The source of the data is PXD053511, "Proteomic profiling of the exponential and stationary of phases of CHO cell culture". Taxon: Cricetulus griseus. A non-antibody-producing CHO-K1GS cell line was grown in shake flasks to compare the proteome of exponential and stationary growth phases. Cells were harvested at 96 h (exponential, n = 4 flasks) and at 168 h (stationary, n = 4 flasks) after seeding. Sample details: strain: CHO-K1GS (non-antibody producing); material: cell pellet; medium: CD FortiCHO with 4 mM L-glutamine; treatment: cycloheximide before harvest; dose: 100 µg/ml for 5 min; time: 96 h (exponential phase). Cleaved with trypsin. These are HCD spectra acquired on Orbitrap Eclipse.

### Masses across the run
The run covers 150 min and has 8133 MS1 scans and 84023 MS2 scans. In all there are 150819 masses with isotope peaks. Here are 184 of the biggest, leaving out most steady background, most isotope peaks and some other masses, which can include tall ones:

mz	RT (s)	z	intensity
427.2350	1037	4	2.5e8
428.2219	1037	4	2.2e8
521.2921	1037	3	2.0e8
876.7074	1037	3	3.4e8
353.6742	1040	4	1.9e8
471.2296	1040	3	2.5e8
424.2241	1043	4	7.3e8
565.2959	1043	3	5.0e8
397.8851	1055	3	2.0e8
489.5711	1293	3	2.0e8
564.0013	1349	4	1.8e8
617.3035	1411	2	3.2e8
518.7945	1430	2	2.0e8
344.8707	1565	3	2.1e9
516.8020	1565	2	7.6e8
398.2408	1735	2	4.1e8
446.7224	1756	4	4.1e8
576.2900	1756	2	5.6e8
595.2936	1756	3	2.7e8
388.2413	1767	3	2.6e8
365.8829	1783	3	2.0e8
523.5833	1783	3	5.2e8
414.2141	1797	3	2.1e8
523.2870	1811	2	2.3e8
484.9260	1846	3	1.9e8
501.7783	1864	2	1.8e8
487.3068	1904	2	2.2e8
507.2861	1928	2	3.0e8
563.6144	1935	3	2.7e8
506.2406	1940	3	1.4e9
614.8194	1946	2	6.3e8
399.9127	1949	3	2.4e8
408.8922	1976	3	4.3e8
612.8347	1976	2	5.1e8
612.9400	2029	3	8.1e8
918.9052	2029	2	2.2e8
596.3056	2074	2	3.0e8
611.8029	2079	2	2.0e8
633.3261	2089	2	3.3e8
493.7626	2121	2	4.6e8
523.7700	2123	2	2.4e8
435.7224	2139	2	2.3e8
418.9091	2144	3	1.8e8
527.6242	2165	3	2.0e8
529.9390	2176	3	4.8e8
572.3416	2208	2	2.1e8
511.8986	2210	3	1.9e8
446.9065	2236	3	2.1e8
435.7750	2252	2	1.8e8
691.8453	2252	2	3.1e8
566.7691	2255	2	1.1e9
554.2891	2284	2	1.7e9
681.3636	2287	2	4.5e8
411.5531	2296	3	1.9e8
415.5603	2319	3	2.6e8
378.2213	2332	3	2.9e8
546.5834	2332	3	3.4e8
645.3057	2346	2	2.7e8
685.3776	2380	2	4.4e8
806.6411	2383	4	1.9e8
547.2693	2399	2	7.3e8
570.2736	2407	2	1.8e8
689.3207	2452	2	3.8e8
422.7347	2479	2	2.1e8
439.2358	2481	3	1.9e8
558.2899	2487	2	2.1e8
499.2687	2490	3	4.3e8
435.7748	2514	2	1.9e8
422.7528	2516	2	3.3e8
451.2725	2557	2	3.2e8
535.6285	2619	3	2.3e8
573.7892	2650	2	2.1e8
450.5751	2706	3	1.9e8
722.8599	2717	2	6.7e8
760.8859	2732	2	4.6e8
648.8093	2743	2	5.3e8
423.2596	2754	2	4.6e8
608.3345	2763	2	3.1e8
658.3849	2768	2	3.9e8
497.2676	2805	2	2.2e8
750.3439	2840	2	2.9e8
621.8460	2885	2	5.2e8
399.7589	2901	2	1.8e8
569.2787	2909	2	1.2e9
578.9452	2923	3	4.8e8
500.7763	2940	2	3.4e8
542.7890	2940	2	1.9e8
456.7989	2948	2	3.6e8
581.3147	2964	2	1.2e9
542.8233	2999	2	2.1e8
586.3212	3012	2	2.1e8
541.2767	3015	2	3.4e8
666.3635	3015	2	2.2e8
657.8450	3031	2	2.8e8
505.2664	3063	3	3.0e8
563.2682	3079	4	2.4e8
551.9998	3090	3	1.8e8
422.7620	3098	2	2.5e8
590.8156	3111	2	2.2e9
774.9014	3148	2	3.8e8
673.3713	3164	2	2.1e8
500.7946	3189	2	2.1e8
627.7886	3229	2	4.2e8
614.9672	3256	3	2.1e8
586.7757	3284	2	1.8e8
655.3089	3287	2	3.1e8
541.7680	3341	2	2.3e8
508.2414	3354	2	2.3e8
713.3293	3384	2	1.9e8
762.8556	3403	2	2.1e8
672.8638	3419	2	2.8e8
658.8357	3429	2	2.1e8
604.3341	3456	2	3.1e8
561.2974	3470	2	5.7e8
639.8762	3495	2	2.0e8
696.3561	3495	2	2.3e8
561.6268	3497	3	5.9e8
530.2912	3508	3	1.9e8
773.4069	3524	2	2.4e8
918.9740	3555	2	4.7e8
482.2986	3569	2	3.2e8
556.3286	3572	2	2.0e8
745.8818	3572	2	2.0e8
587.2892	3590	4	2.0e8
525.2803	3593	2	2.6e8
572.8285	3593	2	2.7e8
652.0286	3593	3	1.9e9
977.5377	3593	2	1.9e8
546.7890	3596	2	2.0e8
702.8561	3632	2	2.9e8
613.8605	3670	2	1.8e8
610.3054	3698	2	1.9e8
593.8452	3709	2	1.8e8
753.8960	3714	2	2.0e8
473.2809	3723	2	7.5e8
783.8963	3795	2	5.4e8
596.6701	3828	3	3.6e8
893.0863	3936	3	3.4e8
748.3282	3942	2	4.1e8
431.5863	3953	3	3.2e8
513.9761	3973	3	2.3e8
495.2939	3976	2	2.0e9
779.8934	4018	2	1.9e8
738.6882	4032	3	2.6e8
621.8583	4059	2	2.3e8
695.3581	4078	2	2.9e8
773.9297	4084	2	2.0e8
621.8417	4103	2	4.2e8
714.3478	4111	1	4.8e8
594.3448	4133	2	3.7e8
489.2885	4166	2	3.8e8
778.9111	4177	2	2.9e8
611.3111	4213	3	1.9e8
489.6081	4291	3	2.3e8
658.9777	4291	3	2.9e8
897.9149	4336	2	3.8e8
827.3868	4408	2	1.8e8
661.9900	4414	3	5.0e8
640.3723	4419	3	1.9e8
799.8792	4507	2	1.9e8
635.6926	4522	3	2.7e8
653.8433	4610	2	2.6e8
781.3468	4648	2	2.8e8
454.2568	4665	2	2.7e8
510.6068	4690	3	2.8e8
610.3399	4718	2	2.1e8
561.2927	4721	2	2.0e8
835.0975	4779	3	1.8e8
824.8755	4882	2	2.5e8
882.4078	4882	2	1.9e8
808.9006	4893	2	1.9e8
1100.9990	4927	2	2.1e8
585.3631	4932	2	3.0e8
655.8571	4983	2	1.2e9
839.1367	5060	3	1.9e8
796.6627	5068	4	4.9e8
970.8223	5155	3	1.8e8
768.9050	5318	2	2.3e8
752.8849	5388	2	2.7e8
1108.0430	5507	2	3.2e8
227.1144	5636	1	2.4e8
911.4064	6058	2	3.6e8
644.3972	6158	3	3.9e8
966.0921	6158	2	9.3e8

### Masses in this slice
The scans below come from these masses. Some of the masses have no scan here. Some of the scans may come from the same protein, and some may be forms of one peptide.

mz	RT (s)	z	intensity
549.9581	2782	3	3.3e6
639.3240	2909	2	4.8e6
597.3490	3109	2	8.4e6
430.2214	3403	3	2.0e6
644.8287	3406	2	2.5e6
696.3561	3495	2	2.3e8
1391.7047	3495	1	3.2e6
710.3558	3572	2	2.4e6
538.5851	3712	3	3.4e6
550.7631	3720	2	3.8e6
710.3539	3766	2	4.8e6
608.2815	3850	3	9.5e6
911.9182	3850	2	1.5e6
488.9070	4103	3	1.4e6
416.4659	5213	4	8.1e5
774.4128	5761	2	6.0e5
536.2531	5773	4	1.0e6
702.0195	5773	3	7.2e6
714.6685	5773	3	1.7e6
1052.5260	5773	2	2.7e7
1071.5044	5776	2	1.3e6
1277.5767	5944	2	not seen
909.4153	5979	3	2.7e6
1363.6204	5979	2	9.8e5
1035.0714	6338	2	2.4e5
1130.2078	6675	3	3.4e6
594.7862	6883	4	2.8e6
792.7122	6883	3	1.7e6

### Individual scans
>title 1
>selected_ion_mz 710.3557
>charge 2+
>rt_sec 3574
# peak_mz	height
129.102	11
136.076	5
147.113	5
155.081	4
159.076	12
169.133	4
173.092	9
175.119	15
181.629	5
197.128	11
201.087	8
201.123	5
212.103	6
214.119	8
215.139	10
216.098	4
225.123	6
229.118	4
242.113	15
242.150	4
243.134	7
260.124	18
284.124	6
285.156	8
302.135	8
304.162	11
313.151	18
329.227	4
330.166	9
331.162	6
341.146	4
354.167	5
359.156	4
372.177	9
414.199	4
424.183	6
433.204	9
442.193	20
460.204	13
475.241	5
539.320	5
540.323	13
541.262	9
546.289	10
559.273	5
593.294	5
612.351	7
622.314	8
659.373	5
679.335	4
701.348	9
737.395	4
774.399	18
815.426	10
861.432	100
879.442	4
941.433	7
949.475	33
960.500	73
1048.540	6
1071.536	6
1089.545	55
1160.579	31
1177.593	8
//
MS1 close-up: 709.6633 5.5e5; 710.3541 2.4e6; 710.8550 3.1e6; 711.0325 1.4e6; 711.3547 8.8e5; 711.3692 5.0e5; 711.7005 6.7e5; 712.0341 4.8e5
Top candidate: TGTAEVSS[+27.9949]ILEER (0.90)
Labelled peaks:
155.081  int. TA-H2O
159.076  b2
173.092  int. TA
175.119  y1
201.087  int. AE
201.123  int. EV-CO
215.139  int. LE-CO
225.123  int. LE-H2O
229.118  int. EV
242.113  b3-H2O
243.134  int. LE
260.124  b3
284.124  int. TAE-H2O
302.135  int. TAE
304.162  y2
313.151  b4-H2O
331.162  b4
354.167  int. LEE-H2O
359.156  int. GTAE
372.177  int. LEE
433.204  y3
442.193  b5-H2O
460.204  b5
541.262  b6-H2O
546.289  y4
559.273  b6
622.314  y11-H2O 2+
659.373  y5
701.348  p-H2O 2+
774.399  y6
861.432  y7
960.500  y8
1071.536  y9-H2O
1089.545  y9
1160.579  y10

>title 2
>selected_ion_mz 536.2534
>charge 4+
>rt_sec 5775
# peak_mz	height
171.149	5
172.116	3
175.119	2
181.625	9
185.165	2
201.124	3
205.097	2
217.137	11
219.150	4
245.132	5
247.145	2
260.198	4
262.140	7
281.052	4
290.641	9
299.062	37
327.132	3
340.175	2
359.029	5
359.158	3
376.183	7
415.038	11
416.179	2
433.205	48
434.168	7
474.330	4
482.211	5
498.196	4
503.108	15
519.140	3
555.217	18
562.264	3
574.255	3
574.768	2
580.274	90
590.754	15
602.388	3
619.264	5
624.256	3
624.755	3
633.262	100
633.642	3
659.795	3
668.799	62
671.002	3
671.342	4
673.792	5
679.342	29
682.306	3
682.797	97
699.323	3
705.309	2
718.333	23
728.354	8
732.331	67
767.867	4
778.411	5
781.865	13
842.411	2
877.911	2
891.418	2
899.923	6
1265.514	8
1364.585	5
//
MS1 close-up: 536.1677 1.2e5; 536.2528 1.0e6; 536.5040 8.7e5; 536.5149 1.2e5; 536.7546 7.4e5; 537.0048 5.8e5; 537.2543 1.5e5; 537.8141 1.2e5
Top candidate: GMSLNLEPDNVGVVVFGNDK with a calcium ion in place of two protons (+37.947 Da); the site is not settled (0.40)
Labelled peaks:
262.140  y2
290.641  y5 2+
340.175  y6 2+
359.158  y3-NH3
376.183  y3
416.179  y4-NH3
433.205  y4
434.168  int. FGND
562.264  y5-H2O
580.274  y5
679.342  y6
699.323  y13 2+
778.411  y7
842.411  b8
1265.514  b12
1364.585  b13

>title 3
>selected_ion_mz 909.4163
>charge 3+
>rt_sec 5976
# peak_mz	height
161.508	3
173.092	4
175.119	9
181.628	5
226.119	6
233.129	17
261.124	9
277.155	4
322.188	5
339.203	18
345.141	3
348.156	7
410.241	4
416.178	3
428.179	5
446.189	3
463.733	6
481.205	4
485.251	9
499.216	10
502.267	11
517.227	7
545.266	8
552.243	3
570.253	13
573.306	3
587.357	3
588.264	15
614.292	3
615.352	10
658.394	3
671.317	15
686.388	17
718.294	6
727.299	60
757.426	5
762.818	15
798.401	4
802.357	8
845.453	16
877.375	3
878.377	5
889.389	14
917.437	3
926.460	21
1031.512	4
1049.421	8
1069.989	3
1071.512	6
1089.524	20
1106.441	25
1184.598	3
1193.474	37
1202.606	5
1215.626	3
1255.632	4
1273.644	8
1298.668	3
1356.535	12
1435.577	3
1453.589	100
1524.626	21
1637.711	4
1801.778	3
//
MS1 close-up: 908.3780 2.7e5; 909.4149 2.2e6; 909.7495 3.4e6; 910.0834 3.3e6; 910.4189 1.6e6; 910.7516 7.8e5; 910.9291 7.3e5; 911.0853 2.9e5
Top candidate: ATASDAAPLQYLAPYSGC[+57.0215]SMGEYFR (0.99)
Labelled peaks:
173.092  b2
175.119  y1
226.119  b3-H2O
233.129  int. PY-CO
261.124  int. PY
277.155  int. YL
322.188  y2
339.203  int. PLQ
345.141  int. ASDA
348.156  int. PYS
410.241  int. APLQ
428.179  b5-H2O
446.189  b5
485.251  y3
499.216  b6-H2O
502.267  int. PLQY
517.227  b6
570.253  b7-H2O
588.264  b7
614.292  y4
615.352  int. PLQYL
671.317  y5
686.388  int. PLQYLA
718.294  y12-H2O 2+
727.299  y12 2+
762.818  y13 2+
798.401  b9
802.357  y6
889.389  y7
926.460  b10
1049.421  y8
1069.989  y18 2+
1071.512  b11-H2O
1089.524  b11
1106.441  y9
1184.598  b12-H2O
1193.474  y10
1202.606  b12
1255.632  b13-H2O
1273.644  b13
1356.535  y11
1435.577  y12-H2O
1453.589  y12
1524.626  y13
1637.711  y14

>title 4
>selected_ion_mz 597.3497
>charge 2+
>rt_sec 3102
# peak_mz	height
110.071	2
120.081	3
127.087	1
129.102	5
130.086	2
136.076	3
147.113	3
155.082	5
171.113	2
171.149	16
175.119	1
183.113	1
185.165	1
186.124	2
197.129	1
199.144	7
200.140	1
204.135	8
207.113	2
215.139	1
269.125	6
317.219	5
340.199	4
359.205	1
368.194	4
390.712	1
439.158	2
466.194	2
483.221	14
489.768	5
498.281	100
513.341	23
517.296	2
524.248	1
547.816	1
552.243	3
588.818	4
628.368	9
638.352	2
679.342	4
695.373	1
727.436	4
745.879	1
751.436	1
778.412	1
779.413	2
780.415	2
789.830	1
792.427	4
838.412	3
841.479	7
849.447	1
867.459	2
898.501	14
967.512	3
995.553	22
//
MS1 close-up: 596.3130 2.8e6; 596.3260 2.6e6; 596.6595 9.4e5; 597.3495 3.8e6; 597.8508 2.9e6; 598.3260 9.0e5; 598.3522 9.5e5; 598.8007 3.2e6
Top candidate: VVPGNVDPVLGK (0.99)
Labelled peaks:
127.087  int. PG-CO
129.102  y1-H2O
130.086  y1-NH3
147.113  y1
155.082  int. PG
171.113  int. LG
171.149  a2
186.124  y2-H2O
197.129  int. VP
199.144  b2
204.135  y2
269.125  int. PGN
317.219  y3
368.194  int. VPGN
483.221  int. PGNVD
489.768  y10-NH3 2+
498.281  y10 2+
513.341  y5
547.816  y11 2+
628.368  y6
727.436  y7
778.412  b8
841.479  y8
898.501  y9
995.553  y10

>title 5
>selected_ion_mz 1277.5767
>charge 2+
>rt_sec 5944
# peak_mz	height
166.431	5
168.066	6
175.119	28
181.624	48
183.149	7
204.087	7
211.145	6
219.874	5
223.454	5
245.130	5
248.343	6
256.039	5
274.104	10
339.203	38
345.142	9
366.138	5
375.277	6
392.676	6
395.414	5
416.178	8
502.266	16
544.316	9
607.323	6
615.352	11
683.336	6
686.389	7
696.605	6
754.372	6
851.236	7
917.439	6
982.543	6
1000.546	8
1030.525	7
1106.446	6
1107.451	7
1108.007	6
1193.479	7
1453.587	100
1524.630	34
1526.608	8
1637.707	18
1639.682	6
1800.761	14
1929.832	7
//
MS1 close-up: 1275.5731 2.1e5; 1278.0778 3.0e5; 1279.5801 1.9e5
Compared with scan 3, this peptide measures about 172.09 Da lighter. Recurring here: that scan's y1, y9, y10, y12, y13 and y14. Moved by the same mass: that scan's b5 to 274.104 (b3 here), b6 to 345.142 (b4 here), b7 to 416.178 (b5 here), b10 to 754.372 (b8 here), b11 to 917.439 (b9 here).
Top candidate: ASDAAPLQYLAPYSGC[+57.0215]SMGEYFR (0.90)
Labelled peaks:
175.119  y1
183.149  int. PL-CO
211.145  int. PL
274.104  b3
339.203  int. PLQ
345.142  b4
416.178  b5
502.266  int. PLQY
615.352  int. PLQYL
686.389  int. PLQYLA
754.372  b8
917.439  b9
1030.525  b10
1106.446  y9
1107.451  y9 isotope
1193.479  y10
1453.587  y12
1524.630  y13
1637.707  y14
1800.761  y15

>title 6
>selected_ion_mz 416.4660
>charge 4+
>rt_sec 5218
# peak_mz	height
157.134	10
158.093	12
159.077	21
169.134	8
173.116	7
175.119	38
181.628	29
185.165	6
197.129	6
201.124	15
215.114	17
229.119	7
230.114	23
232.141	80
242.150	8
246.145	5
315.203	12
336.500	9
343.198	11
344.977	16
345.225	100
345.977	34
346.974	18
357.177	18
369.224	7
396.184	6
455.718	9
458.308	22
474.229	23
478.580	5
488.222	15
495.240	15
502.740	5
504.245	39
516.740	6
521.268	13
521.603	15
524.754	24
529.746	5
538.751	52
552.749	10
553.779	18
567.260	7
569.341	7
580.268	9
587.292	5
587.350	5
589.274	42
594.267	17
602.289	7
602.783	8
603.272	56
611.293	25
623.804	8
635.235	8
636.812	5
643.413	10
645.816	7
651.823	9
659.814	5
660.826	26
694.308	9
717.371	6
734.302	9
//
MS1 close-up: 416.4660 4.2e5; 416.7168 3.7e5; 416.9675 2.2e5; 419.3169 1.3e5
Top candidate: no peptide assigned

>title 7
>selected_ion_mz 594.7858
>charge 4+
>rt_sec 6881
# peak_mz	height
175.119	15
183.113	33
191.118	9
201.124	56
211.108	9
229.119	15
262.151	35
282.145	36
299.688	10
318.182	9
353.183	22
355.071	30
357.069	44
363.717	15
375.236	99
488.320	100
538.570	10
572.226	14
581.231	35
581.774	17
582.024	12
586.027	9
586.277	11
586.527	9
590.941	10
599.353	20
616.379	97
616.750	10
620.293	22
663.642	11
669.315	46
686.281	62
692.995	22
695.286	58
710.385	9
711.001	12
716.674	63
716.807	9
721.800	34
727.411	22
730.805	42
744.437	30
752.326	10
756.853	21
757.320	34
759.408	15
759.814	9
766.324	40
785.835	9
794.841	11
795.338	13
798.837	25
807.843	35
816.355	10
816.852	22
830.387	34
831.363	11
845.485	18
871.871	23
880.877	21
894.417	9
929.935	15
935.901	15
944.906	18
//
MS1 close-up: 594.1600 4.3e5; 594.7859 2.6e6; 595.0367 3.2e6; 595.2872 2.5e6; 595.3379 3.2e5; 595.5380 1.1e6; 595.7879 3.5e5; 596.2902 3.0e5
Top candidate: EVAAFAQFGSDLDAATQQLLSR plus a calcium ion in place of two protons (+37.947 Da), site not determined (0.90)
Labelled peaks:
175.119  y1
201.124  a2
211.108  b2-H2O
229.119  b2
262.151  y2
282.145  b3-H2O
299.688  y5-H2O 2+
353.183  b4-H2O
363.717  y6-H2O 2+
375.236  y3
488.320  y4
599.353  y5-NH3
616.379  y5
727.411  y6-NH3
744.437  y6
756.853  y14 2+
830.387  y15 2+
845.485  y7
894.417  y16 2+
929.935  y17 2+

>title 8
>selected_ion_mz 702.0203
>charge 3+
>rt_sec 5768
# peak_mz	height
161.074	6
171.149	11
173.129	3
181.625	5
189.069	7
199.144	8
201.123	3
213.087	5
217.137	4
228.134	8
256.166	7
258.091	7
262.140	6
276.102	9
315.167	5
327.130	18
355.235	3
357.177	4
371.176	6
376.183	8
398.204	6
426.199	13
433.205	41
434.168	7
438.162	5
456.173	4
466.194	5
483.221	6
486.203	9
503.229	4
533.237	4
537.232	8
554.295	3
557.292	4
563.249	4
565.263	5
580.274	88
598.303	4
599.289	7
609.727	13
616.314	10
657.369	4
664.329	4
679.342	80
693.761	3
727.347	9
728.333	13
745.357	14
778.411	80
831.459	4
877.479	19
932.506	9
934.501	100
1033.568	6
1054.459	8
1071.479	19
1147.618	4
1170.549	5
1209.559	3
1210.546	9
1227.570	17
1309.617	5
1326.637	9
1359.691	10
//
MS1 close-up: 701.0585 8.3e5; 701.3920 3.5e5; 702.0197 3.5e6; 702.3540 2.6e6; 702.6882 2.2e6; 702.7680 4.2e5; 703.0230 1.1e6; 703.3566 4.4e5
Top candidate: GMSLNLEPDNVGVVVFGNDK (0.99)
Labelled peaks:
161.074  a2
171.149  int. VV-CO
173.129  int. SL-CO
189.069  b2
199.144  int. VV
201.123  int. SL
213.087  int. PD
228.134  int. LN
256.166  int. VGV
258.091  b3-H2O
262.140  y2
276.102  b3
315.167  int. SLN
327.130  int. PDN
355.235  int. VGVV
357.177  int. NLE
371.176  b4-H2O
376.183  y3
426.199  int. PDNV
433.205  y4
434.168  int. FGND
456.173  int. EPDN
483.221  int. PDNVG
486.203  b5-NH3
503.229  b5
563.249  y5-NH3
580.274  y5
598.303  b6-H2O
599.289  b6-NH3
616.314  b6
679.342  y6
727.347  b7-H2O
728.333  b7-NH3
745.357  b7
778.411  y7
877.479  y8
934.501  y9
1033.568  y10
1054.459  b10-NH3
1071.479  b10
1147.618  y11
1170.549  b11
1209.559  b12-H2O
1210.546  b12-NH3
1227.570  b12
1309.617  b13-NH3
1326.637  b13
1359.691  y13

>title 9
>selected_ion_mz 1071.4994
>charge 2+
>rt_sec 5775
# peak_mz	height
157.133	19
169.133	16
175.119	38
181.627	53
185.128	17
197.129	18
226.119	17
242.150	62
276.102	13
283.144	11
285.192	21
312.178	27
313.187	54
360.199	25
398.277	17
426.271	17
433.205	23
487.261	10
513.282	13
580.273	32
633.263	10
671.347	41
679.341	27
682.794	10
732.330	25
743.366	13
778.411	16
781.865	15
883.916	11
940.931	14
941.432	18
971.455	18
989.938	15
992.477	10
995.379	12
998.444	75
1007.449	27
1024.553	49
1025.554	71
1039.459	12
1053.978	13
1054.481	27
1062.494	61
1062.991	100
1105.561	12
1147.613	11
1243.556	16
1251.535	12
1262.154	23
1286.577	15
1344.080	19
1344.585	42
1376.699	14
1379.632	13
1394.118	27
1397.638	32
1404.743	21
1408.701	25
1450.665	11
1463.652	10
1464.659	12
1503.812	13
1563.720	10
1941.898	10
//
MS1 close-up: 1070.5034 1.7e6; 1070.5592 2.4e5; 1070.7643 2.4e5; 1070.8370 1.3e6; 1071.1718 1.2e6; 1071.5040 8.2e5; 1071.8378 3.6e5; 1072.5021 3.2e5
Top candidate: GMSLNLEPDNVGVVVFGNDK with a calcium ion in place of two protons (+37.947 Da); the site is not settled (0.40)
Labelled peaks:
276.102  b3
433.205  y4
580.273  y5
671.347  y13-H2O 2+
679.341  y6
778.411  y7
995.379  b9
1062.494  p-H2O 2+
1062.991  p-NH3 2+
1147.613  y11
1463.652  b14
1464.659  b14 isotope

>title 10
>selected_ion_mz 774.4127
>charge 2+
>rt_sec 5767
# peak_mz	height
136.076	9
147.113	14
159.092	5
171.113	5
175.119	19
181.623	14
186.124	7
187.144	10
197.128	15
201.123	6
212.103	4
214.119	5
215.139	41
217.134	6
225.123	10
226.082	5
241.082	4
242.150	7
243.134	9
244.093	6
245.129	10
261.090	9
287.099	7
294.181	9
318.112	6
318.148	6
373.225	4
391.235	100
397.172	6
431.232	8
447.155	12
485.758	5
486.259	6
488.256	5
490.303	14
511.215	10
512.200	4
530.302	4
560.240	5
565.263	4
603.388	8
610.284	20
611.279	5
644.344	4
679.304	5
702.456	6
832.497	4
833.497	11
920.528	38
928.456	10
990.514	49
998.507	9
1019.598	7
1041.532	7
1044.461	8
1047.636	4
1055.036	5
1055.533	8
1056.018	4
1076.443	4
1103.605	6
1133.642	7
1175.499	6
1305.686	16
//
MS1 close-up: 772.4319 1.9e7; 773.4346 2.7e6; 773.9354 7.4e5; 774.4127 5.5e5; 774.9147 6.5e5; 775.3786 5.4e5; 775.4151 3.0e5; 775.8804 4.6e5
Top candidate: ELGDNVSMVLVPFK (0.99)
Labelled peaks:
147.113  y1
171.113  int. LG
186.124  int. NV-CO
197.128  int. VP
214.119  int. NV
215.139  a2
217.134  int. PF-CO
225.123  b2-H2O
243.134  b2
245.129  int. PF
287.099  int. GDN
294.181  y2
318.148  int. VSM
373.225  y3-H2O
391.235  y3
397.172  b4-H2O
431.232  int. SMVL
490.303  y4
511.215  b5-H2O
512.200  b5-NH3
603.388  y5
610.284  b6-H2O
644.344  y12-H2O 2+
702.456  y6
833.497  y7
920.528  y8
1019.598  y9
1133.642  y10
1305.686  y12
Looks chimeric with: ADMEIPFEEVLEK [z=2] - b3 318.112, b4 447.155, b5 560.240, y8 990.514, y9 1103.605

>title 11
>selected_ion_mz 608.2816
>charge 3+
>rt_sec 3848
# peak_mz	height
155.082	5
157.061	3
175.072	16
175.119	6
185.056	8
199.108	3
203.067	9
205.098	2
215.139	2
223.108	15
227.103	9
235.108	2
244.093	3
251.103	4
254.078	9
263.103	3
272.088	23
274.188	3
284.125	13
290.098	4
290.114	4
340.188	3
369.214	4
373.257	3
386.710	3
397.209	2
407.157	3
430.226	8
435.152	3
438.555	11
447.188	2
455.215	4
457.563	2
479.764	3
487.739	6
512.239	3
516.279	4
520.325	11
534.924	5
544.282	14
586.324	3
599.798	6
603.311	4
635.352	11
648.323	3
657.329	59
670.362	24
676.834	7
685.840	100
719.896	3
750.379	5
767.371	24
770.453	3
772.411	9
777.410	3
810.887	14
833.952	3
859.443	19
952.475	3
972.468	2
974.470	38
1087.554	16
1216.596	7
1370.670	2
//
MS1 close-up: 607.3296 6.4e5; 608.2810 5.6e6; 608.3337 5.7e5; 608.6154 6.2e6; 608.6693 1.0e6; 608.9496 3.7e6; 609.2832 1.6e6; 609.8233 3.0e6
Top candidate: DSSYGPEIDSHDFVVR (0.99)
Labelled peaks:
155.082  int. GP
175.072  a2
175.119  y1
185.056  b2-H2O
199.108  int. PE-CO
203.067  b2
223.108  int. SY-CO
227.103  int. PE
235.108  int. DF-CO
251.103  int. SY
263.103  int. DF
272.088  b3-H2O
274.188  y2
284.125  int. GPE
290.098  b3
340.188  int. PEI
373.257  y3
386.710  y6 2+
397.209  int. GPEI
430.226  y7 2+
435.152  b4-H2O
447.188  int. YGPE
455.215  int. PEID
487.739  y8 2+
520.325  y4
544.282  y9 2+
599.798  y10-H2O 2+
635.352  y5
648.323  y11-H2O 2+
657.329  y11 2+
676.834  y12-H2O 2+
685.840  y12 2+
767.371  y13 2+
772.411  y6
810.887  y14 2+
859.443  y7
974.470  y8
1087.554  y9
1216.596  y10
1370.670  y12

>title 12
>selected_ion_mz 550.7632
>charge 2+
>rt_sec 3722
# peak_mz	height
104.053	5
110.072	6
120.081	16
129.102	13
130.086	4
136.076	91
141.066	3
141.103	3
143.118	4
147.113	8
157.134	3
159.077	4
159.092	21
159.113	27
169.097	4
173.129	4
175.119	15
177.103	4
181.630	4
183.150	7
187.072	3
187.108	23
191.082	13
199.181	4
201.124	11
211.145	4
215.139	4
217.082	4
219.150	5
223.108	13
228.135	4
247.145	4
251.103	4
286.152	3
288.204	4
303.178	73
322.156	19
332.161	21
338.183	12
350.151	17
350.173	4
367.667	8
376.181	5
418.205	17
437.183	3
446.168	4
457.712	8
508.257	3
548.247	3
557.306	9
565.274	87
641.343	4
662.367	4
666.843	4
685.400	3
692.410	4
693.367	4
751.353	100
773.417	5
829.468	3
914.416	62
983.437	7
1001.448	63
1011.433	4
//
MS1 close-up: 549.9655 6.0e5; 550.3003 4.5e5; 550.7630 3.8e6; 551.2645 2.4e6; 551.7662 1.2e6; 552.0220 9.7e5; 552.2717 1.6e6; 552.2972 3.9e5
Top candidate: VSYWFDQR (0.99)
Labelled peaks:
120.081  F immonium
136.076  Y immonium
159.092  W immonium
159.113  a2
169.097  b2-H2O
175.119  y1
187.108  b2
223.108  int. SY-CO
251.103  int. SY
286.152  y2-NH3
303.178  y2
322.156  int. YW-CO
332.161  b3-H2O
350.151  int. YW
350.173  b3
367.667  y5-NH3 2+
376.181  y5 2+
418.205  y3
437.183  int. SYW
457.712  y6 2+
548.247  y4-NH3
565.274  y4
751.353  y5
914.416  y6
983.437  y7-H2O
1001.448  y7

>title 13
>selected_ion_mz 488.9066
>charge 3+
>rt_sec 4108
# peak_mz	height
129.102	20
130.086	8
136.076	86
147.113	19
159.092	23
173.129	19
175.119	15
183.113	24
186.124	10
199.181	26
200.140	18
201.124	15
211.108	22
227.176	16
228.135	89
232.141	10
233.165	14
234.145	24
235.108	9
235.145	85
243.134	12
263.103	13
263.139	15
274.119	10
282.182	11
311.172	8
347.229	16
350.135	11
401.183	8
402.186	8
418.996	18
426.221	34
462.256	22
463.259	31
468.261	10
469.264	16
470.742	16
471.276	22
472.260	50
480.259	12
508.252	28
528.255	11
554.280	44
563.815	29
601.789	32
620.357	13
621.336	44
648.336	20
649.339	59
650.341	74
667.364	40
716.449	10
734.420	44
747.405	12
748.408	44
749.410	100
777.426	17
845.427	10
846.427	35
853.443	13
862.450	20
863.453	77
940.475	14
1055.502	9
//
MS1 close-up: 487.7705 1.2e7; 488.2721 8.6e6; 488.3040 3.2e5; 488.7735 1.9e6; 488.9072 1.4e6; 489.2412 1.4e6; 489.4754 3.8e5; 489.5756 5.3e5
Top candidate: YVFDSWLQGHGR (0.99)
Labelled peaks:
136.076  Y immonium
159.092  W immonium
175.119  y1
232.141  y2
235.145  a2
263.139  b2
350.135  int. FDS
426.221  y4
470.742  y8 2+
528.255  y9 2+
554.280  y5
601.789  y10 2+
650.341  y6-NH3
667.364  y6
853.443  y7
940.475  y8
1055.502  y9
Looks chimeric with: LNVWDLSK [z=2] - y1 147.113, b2 228.135, y2 234.145, y3 347.229, y4 462.256, y5 648.336, y6 747.405

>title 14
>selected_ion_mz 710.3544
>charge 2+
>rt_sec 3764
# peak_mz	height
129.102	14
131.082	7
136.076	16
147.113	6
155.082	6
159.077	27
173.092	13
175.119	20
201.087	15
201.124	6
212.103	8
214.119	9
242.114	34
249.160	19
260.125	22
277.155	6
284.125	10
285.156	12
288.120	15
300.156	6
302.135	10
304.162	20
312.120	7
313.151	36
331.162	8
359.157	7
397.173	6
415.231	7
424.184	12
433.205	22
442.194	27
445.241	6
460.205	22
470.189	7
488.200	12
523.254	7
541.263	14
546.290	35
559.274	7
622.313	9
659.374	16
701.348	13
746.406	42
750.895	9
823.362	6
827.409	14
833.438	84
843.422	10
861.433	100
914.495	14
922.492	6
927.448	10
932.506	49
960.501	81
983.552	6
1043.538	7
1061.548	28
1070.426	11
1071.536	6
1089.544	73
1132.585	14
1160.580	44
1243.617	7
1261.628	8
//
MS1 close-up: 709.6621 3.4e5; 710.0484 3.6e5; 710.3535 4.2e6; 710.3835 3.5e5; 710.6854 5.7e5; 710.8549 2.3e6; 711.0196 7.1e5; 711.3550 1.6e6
Same precursor as scan 1, but 3 min later. A modification may sit on another residue here, which would move the fragments between the two sites. Recurring here: that scan's y2, y3, y4, y5, y7, y8, y9 and y10.
Top candidate: TGTAEVS[+27.9949]SILEER (0.90)
Labelled peaks:
131.082  a2
155.082  int. TA-H2O
159.077  b2
173.092  int. TA
175.119  y1
201.087  int. AE
201.124  int. SI
242.114  b3-H2O
260.125  b3
284.125  int. TAE-H2O
300.156  int. AEV
302.135  int. TAE
304.162  y2
313.151  b4-H2O
331.162  b4
359.157  int. GTAE
433.205  y3
442.194  b5-H2O
460.205  b5
541.263  b6-H2O
546.290  y4
559.274  b6
622.313  y11-H2O 2+
659.374  y5
701.348  p-H2O 2+
746.406  y6
843.422  y7-H2O
861.433  y7
960.501  y8
1071.536  y9-H2O
1089.544  y9
1160.580  y10
1243.617  y11-H2O
1261.628  y11

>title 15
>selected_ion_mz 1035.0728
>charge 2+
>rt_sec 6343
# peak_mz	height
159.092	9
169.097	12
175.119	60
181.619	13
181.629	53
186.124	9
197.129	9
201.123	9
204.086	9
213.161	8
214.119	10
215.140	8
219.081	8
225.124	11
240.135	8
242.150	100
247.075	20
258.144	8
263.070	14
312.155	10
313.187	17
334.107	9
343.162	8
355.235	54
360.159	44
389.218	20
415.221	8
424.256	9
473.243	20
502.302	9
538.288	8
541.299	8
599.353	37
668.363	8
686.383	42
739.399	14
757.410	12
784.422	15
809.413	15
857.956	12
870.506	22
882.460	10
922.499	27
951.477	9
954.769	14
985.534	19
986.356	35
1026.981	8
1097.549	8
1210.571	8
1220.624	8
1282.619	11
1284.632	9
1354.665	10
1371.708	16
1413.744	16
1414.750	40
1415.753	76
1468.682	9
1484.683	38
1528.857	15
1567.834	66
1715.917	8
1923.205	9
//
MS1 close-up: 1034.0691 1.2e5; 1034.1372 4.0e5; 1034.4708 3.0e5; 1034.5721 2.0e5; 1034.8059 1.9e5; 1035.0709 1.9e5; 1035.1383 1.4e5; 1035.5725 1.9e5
Top candidate: IQIFPVDSAIDAISPLNQK (0.99)
Labelled peaks:
225.124  b2-NH3
242.150  b2
258.144  y2-NH3
312.155  int. PVD
355.235  b3
389.218  y3
502.302  b4
541.299  y10-NH3 2+
599.353  b5
686.383  y6
784.422  y15 2+
857.956  y16 2+
870.506  y8
985.534  y9
1371.708  y13
1567.834  b15

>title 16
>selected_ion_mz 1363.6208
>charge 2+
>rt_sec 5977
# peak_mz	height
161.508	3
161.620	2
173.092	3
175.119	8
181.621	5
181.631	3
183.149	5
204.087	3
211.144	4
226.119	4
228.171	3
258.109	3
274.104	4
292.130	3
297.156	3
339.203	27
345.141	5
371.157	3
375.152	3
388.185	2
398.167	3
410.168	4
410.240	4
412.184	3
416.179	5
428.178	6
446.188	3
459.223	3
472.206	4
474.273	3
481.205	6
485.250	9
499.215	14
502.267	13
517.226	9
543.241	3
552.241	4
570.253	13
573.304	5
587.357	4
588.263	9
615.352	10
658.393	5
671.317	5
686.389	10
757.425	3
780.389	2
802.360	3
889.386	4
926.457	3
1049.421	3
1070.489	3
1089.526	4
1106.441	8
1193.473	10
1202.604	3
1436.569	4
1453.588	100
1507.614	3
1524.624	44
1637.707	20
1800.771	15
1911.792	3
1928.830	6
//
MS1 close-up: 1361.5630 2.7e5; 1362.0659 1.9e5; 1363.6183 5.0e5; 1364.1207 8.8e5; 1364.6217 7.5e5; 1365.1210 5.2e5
The same neutral mass as scan 3, at another charge and at about the same time. Shared peaks include scan 3's y6, y7, y8, y9, y10, y12, y13 and y14.
Top candidate: ATASDAAPLQYLAPYSGC[+57.0215]SMGEYFR (0.99)
Labelled peaks:
173.092  b2
175.119  y1
183.149  int. PL-CO
211.144  int. PL
226.119  b3-H2O
258.109  int. DAA
274.104  int. ASD
292.130  int. QY
339.203  int. PLQ
345.141  int. ASDA
375.152  int. TASD
410.240  int. APLQ
428.178  b5-H2O
446.188  b5
485.250  y3
499.215  b6-H2O
502.267  int. PLQY
517.226  b6
570.253  b7-H2O
588.263  b7
615.352  int. PLQYL
671.317  y5
686.389  int. PLQYLA
780.389  b9-H2O
802.360  y6
889.386  y7
926.457  b10
1049.421  y8
1089.526  b11
1106.441  y9
1193.473  y10
1202.604  b12
1436.569  y12-NH3
1453.588  y12
1524.624  y13
1637.707  y14
1800.771  y15
1911.792  y16-NH3
1928.830  y16

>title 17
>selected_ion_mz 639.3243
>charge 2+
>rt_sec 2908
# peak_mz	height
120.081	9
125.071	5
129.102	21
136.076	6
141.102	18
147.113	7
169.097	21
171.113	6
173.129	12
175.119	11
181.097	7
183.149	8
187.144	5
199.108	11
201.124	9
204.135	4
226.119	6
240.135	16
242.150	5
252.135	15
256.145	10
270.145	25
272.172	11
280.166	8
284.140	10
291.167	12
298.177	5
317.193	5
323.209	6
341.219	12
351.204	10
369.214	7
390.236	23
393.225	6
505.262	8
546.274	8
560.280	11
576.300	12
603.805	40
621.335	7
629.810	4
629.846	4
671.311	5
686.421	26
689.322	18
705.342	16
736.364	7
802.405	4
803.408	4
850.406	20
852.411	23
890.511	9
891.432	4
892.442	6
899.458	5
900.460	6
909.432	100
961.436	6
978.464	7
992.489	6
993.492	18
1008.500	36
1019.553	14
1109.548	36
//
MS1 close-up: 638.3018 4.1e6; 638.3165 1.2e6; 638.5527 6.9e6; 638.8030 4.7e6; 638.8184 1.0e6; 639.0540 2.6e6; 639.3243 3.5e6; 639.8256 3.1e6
Top candidate: APTVGFEADVGSK (0.99)
Labelled peaks:
120.081  F immonium
129.102  y1-H2O
141.102  a2
147.113  y1
169.097  b2
171.113  int. PT-CO
173.129  int. TV-CO
181.097  int. PT-H2O
199.108  int. PT
201.124  int. TV
242.150  a3
252.135  b3-H2O
270.145  b3
280.166  int. PTV-H2O
291.167  y3
298.177  int. PTV
341.219  a4
351.204  b4-H2O
369.214  b4
390.236  y4
505.262  y5
546.274  y11-H2O 2+
576.300  y6
603.805  y12 2+
705.342  y7
852.411  y8
909.432  y9
1008.500  y10
1109.548  y11
Looks chimeric with: QKDIFAMDDKSENEPIENEAAR [z=4] - y1 175.119, y3 317.193, y5 560.280, y6 689.322, y7 802.405, y8 899.458

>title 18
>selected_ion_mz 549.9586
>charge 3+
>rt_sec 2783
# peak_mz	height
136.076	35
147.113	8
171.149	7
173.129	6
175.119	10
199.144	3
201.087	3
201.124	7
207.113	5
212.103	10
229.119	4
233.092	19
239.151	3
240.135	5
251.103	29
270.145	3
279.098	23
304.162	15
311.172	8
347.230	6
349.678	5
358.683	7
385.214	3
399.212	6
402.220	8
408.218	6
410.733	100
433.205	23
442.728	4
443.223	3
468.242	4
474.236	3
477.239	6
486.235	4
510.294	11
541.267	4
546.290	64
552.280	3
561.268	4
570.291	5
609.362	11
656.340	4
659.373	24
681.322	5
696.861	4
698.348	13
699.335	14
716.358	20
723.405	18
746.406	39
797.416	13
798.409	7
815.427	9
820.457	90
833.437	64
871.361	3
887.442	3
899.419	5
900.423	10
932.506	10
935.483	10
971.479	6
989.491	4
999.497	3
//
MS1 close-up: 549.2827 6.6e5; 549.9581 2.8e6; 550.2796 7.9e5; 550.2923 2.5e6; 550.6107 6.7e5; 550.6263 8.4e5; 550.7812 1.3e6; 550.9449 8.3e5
Against scan 1, this peptide measures about 228.16 Da heavier. The peaks in common include scan 1's y1, y2, y3, y4 and y5.
Top candidate: QKTGTAEVSSILEER (0.99)
Labelled peaks:
173.129  int. SI-CO
175.119  y1
201.087  int. AE
201.124  int. SI
229.119  int. EV
239.151  b2-H2O
240.135  b2-NH3
304.162  y2
349.678  b7-H2O 2+
358.683  b7 2+
399.212  b8-H2O 2+
408.218  b8 2+
433.205  y3
442.728  b9-H2O 2+
443.223  b9-NH3 2+
546.290  y4
570.291  b6-NH3
659.373  y5
698.348  b7-H2O
699.335  b7-NH3
716.358  b7
746.406  y6
797.416  b8-H2O
815.427  b8
833.437  y7
932.506  y8
971.479  b10-H2O
989.491  b10

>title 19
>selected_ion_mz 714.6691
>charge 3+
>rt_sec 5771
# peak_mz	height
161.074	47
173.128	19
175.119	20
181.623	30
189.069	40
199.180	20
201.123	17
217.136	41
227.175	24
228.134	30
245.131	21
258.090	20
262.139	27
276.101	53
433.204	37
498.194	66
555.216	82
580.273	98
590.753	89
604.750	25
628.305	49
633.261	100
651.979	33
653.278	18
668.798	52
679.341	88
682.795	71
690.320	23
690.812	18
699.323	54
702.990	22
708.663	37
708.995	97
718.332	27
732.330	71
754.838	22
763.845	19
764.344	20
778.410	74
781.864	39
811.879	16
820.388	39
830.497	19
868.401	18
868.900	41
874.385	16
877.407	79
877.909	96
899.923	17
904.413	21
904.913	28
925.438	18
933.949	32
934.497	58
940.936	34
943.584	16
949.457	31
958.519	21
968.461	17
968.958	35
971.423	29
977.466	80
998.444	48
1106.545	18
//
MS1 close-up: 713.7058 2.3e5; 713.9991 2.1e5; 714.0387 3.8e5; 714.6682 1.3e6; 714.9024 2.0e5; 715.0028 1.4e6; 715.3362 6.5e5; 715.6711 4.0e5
Compared with scan 8, this peptide measures about 37.95 Da heavier. The peaks in common include that scan's b2, b3, y2, y4, y5, y6, y7 and y9.
Top candidate: GMSLNLEPDNVGVVVFGNDK and a calcium ion in place of two protons (+37.947 Da), position not fixed by the fragments (0.90)
Labelled peaks:
161.074  a2
173.128  int. SL-CO
189.069  b2
201.123  int. SL
228.134  int. LN
258.090  b3-H2O
262.139  y2
276.101  b3
433.204  y4
580.273  y5
651.979  y18 3+
679.341  y6
708.663  p-H2O 3+
708.995  p-NH3 3+
754.838  y14-H2O 2+
763.845  y14 2+
764.344  y14 2+ isotope
778.410  y7
811.879  y15-NH3 2+
820.388  y15 2+
868.401  y16-H2O 2+
868.900  y16-NH3 2+
877.407  y16 2+
877.909  y16 2+ isotope
925.438  y17-NH3 2+
933.949  y17 2+
934.497  y9
968.461  y18-H2O 2+
968.958  y18-NH3 2+
977.466  y18 2+

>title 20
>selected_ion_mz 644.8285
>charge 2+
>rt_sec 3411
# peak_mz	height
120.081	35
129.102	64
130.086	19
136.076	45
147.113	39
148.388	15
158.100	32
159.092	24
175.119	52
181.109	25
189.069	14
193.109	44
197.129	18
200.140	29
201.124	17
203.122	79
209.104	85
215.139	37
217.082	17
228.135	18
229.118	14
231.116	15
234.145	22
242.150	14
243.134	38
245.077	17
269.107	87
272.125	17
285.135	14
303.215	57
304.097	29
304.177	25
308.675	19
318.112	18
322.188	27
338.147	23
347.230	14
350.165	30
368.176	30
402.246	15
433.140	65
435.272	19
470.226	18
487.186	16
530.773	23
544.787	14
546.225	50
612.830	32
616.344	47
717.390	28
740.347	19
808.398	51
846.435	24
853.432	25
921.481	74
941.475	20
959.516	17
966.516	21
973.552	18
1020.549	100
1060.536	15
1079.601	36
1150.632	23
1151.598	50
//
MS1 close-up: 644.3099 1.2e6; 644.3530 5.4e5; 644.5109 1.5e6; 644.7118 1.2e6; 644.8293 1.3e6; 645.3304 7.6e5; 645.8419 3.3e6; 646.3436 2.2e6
Top candidate: HMVLGFSDNLR (0.99)
Labelled peaks:
120.081  F immonium
175.119  y1
269.107  b2
350.165  b3-H2O
368.176  b3
402.246  y3
808.398  y7
921.481  y8
1020.549  y9
1151.598  y10
Looks chimeric with: MVDENC[+57.0215]VGFDHTVKPVSDVELETPTDKR [z=5] - b2 231.116, y2 303.215, y5 616.344, y6 717.390, y7 846.435, y8 959.516

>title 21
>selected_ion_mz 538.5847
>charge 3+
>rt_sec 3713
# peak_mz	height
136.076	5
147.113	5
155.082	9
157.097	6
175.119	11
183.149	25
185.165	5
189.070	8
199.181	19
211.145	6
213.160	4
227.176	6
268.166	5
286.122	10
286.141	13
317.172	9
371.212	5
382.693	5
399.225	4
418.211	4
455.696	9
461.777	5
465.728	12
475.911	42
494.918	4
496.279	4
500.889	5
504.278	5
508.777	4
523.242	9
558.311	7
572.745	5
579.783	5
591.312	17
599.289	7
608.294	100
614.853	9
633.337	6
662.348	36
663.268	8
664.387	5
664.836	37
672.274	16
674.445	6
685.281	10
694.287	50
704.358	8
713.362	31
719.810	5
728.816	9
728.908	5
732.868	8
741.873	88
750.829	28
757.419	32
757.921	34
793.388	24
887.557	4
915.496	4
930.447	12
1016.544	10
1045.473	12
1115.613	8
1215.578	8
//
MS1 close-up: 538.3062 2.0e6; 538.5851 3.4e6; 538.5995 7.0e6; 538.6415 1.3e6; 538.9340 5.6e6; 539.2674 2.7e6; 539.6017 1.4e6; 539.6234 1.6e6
Top candidate: ILGADTSVDLEETGR + a calcium ion in place of two protons (+37.947 Da) (site open) (0.40)
Labelled peaks:
175.119  y1
199.181  a2
227.176  b2
500.889  y14 3+
572.745  y10 2+
685.281  y13-H2O 2+
694.287  y13 2+
704.358  y6
750.829  y14 2+

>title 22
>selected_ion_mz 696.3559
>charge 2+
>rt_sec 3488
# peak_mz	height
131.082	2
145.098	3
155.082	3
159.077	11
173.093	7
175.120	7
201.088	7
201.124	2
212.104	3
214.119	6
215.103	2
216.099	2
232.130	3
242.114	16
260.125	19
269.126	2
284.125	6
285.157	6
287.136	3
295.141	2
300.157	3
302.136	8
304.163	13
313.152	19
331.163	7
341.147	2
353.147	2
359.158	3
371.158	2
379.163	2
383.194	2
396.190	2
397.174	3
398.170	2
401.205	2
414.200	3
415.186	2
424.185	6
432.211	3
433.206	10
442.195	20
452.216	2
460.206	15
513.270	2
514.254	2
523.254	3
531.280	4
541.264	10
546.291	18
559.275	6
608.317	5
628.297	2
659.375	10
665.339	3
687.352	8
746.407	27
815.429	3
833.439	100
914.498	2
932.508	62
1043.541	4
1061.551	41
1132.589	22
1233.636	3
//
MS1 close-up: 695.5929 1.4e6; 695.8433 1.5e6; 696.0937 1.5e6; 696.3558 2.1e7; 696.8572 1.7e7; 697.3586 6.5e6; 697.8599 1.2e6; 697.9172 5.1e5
Against scan 14, the neutral mass is about 28.00 Da lighter. Recurring here: that scan's b5, b6, y1, y2, y3, y4, y5 and y6. Moved by the same mass: scan 14's y7 to 833.439, y8 to 932.508, y9 to 1061.551, y10 to 1132.589, y11 to 1233.636.
Top candidate: TGTAEVSSILEER (0.99)
Labelled peaks:
131.082  a2
145.098  int. TA-CO
155.082  int. TA-H2O
159.077  b2
173.093  int. TA
175.120  y1
201.088  int. AE
201.124  int. SI
232.130  a3
242.114  b3-H2O
260.125  b3
284.125  int. TAE-H2O
287.136  y2-NH3
300.157  int. AEV
302.136  int. TAE
304.163  y2
313.152  b4-H2O
331.163  b4
359.158  int. GTAE
401.205  int. TAEV
432.211  a5
433.206  y3
442.195  b5-H2O
460.206  b5
531.280  y9 2+
541.264  b6-H2O
546.291  y4
559.275  b6
608.317  y11-H2O 2+
628.297  b7-H2O
659.375  y5
687.352  p-H2O 2+
746.407  y6
815.429  y7-H2O
833.439  y7
914.498  y8-H2O
932.508  y8
1043.541  y9-H2O
1061.551  y9
1132.589  y10
1233.636  y11

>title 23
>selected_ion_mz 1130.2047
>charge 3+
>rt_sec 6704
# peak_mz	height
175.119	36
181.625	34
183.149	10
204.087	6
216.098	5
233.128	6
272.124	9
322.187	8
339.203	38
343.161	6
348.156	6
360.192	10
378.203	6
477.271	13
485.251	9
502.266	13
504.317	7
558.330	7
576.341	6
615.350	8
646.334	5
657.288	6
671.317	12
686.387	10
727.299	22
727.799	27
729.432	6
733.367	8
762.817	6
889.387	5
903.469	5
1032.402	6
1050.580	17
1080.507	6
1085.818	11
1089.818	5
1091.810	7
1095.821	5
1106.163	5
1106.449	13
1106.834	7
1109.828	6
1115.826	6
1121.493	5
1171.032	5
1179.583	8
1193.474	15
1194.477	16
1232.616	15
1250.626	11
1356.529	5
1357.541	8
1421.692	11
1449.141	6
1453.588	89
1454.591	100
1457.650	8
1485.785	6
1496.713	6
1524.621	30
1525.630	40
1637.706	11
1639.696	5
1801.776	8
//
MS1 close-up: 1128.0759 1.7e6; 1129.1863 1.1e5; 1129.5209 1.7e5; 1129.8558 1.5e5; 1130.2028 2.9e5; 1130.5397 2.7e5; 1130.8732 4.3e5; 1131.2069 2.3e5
Against scan 3, the neutral mass is about 662.37 Da heavier. Recurring here: that scan's y9, y10, y11, y12, y12 2+, y13, y13 2+ and y14. Shifted by that mass: that scan's b6 to 1179.583 (b12 here), b7 to 1250.626 (b13 here).
Top candidate: YTIVVSATASDAAPLQYLAPYSGC[+57.0215]SMGEYFR (0.99)
Labelled peaks:
175.119  y1
322.187  y2
339.203  int. PLQ
348.156  int. PYS
360.192  b3-H2O
378.203  b3
477.271  b4
485.251  y3
502.266  int. PLQY
558.330  b5-H2O
576.341  b5
615.350  int. PLQYL
671.317  y5
686.387  int. PLQYLA
727.299  y12 2+
727.799  y12 2+ isotope
762.817  y13 2+
889.387  y7
1032.402  y8-NH3
1106.449  y9
1179.583  b12
1193.474  y10
1194.477  y10 isotope
1232.616  b13-H2O
1250.626  b13
1356.529  y11
1453.588  y12
1454.591  y12 isotope
1524.621  y13
1525.630  y13 isotope
1637.706  y14

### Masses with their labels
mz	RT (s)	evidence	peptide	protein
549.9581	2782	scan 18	QKTGTAEVSSILEER	Atp5f1a
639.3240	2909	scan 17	APTVGFEADVGSK	CMP-N-acetylneuraminate-beta-galactosamide-alpha-2,3-sialyltransferase 1 (A0A9J7GNI7)
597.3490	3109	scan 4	VVPGNVDPVLGK	CMP-N-acetylneuraminate-beta-galactosamide-alpha-2,3-sialyltransferase 1 (A0A9J7GNI7)
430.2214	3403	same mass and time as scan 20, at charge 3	HMVLGFSDNLR	CMP-N-acetylneuraminate-beta-galactosamide-alpha-2,3-sialyltransferase 1 (A0A9J7GNI7)
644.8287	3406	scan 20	HMVLGFSDNLR	CMP-N-acetylneuraminate-beta-galactosamide-alpha-2,3-sialyltransferase 1 (A0A9J7GNI7)
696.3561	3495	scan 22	TGTAEVSSILEER	Atp5f1a
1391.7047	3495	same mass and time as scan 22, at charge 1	TGTAEVSSILEER	Atp5f1a
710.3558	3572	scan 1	TGTAEVSS[+27.9949]ILEER	Atp5f1a
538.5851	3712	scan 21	ILGADTSVDLEETGR with a calcium ion in place of two protons (+37.947 Da); the site is not settled (only a guess)	Atp5f1a, if the peptide is right
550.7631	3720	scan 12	VSYWFDQR	CMP-N-acetylneuraminate-beta-galactosamide-alpha-2,3-sialyltransferase 1 (A0A9J7GNI7)
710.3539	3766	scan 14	TGTAEVS[+27.9949]SILEER	Atp5f1a
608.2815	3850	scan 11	DSSYGPEIDSHDFVVR	CMP-N-acetylneuraminate-beta-galactosamide-alpha-2,3-sialyltransferase 1 (A0A9J7GNI7)
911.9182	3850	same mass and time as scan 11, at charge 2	DSSYGPEIDSHDFVVR	CMP-N-acetylneuraminate-beta-galactosamide-alpha-2,3-sialyltransferase 1 (A0A9J7GNI7)
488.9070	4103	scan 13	YVFDSWLQGHGR	CMP-N-acetylneuraminate-beta-galactosamide-alpha-2,3-sialyltransferase 1 (A0A9J7GNI7)
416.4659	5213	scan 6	unknown	-
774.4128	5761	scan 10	ELGDNVSMVLVPFK	CMP-N-acetylneuraminate-beta-galactosamide-alpha-2,3-sialyltransferase 1 (A0A9J7GNI7)
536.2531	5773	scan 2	GMSLNLEPDNVGVVVFGNDK with a calcium ion in place of two protons (+37.947 Da) (unlocalised) (only a guess)	Atp5f1a, if the peptide is right
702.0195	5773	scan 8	GMSLNLEPDNVGVVVFGNDK	Atp5f1a
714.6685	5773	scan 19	GMSLNLEPDNVGVVVFGNDK with a calcium ion in place of two protons (+37.947 Da) (unlocalised)	Atp5f1a
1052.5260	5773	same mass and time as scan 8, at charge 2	GMSLNLEPDNVGVVVFGNDK	Atp5f1a
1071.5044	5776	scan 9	GMSLNLEPDNVGVVVFGNDK plus a calcium ion in place of two protons (+37.947 Da), site not determined (only a guess)	Atp5f1a, if the peptide is right
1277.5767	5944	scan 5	ASDAAPLQYLAPYSGC[+57.0215]SMGEYFR	Atp5f1a
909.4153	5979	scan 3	ATASDAAPLQYLAPYSGC[+57.0215]SMGEYFR	Atp5f1a
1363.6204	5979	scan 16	ATASDAAPLQYLAPYSGC[+57.0215]SMGEYFR	Atp5f1a
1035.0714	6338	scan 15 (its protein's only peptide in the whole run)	IQIFPVDSAIDAISPLNQK	Ppp1r21 (rests on one peptide)
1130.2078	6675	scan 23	YTIVVSATASDAAPLQYLAPYSGC[+57.0215]SMGEYFR	Atp5f1a
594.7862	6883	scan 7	EVAAFAQFGSDLDAATQQLLSR with a calcium ion in place of two protons (+37.947 Da); the site is not settled	Atp5f1a
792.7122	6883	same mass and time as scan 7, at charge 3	EVAAFAQFGSDLDAATQQLLSR, carrying a calcium ion in place of two protons (+37.947 Da) at an undetermined site	Atp5f1a

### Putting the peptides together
- Scans 1, 3, 5, 7, 8, 14, 16, 18, 19, 22 and 23: 7 peptides of ATP synthase subunit alpha (Atp5f1a, A0A061ICE4). These scans cover residues 44-58, 104-123, 271-301 and 442-463 of its 553 residues. Scans 2, 9 and 21 may belong here too.
- Scans 4, 10, 11, 12, 13, 17 and 20: 7 peptides of CMP-N-acetylneuraminate-beta-galactosamide-alpha-2,3-sialyltransferase 1 (LOC113830645, A0A9J7GNI7). These scans cover residues 41-51, 70-77, 123-134, 153-168, 172-184, 197-210 and 254-265 of its 340 residues.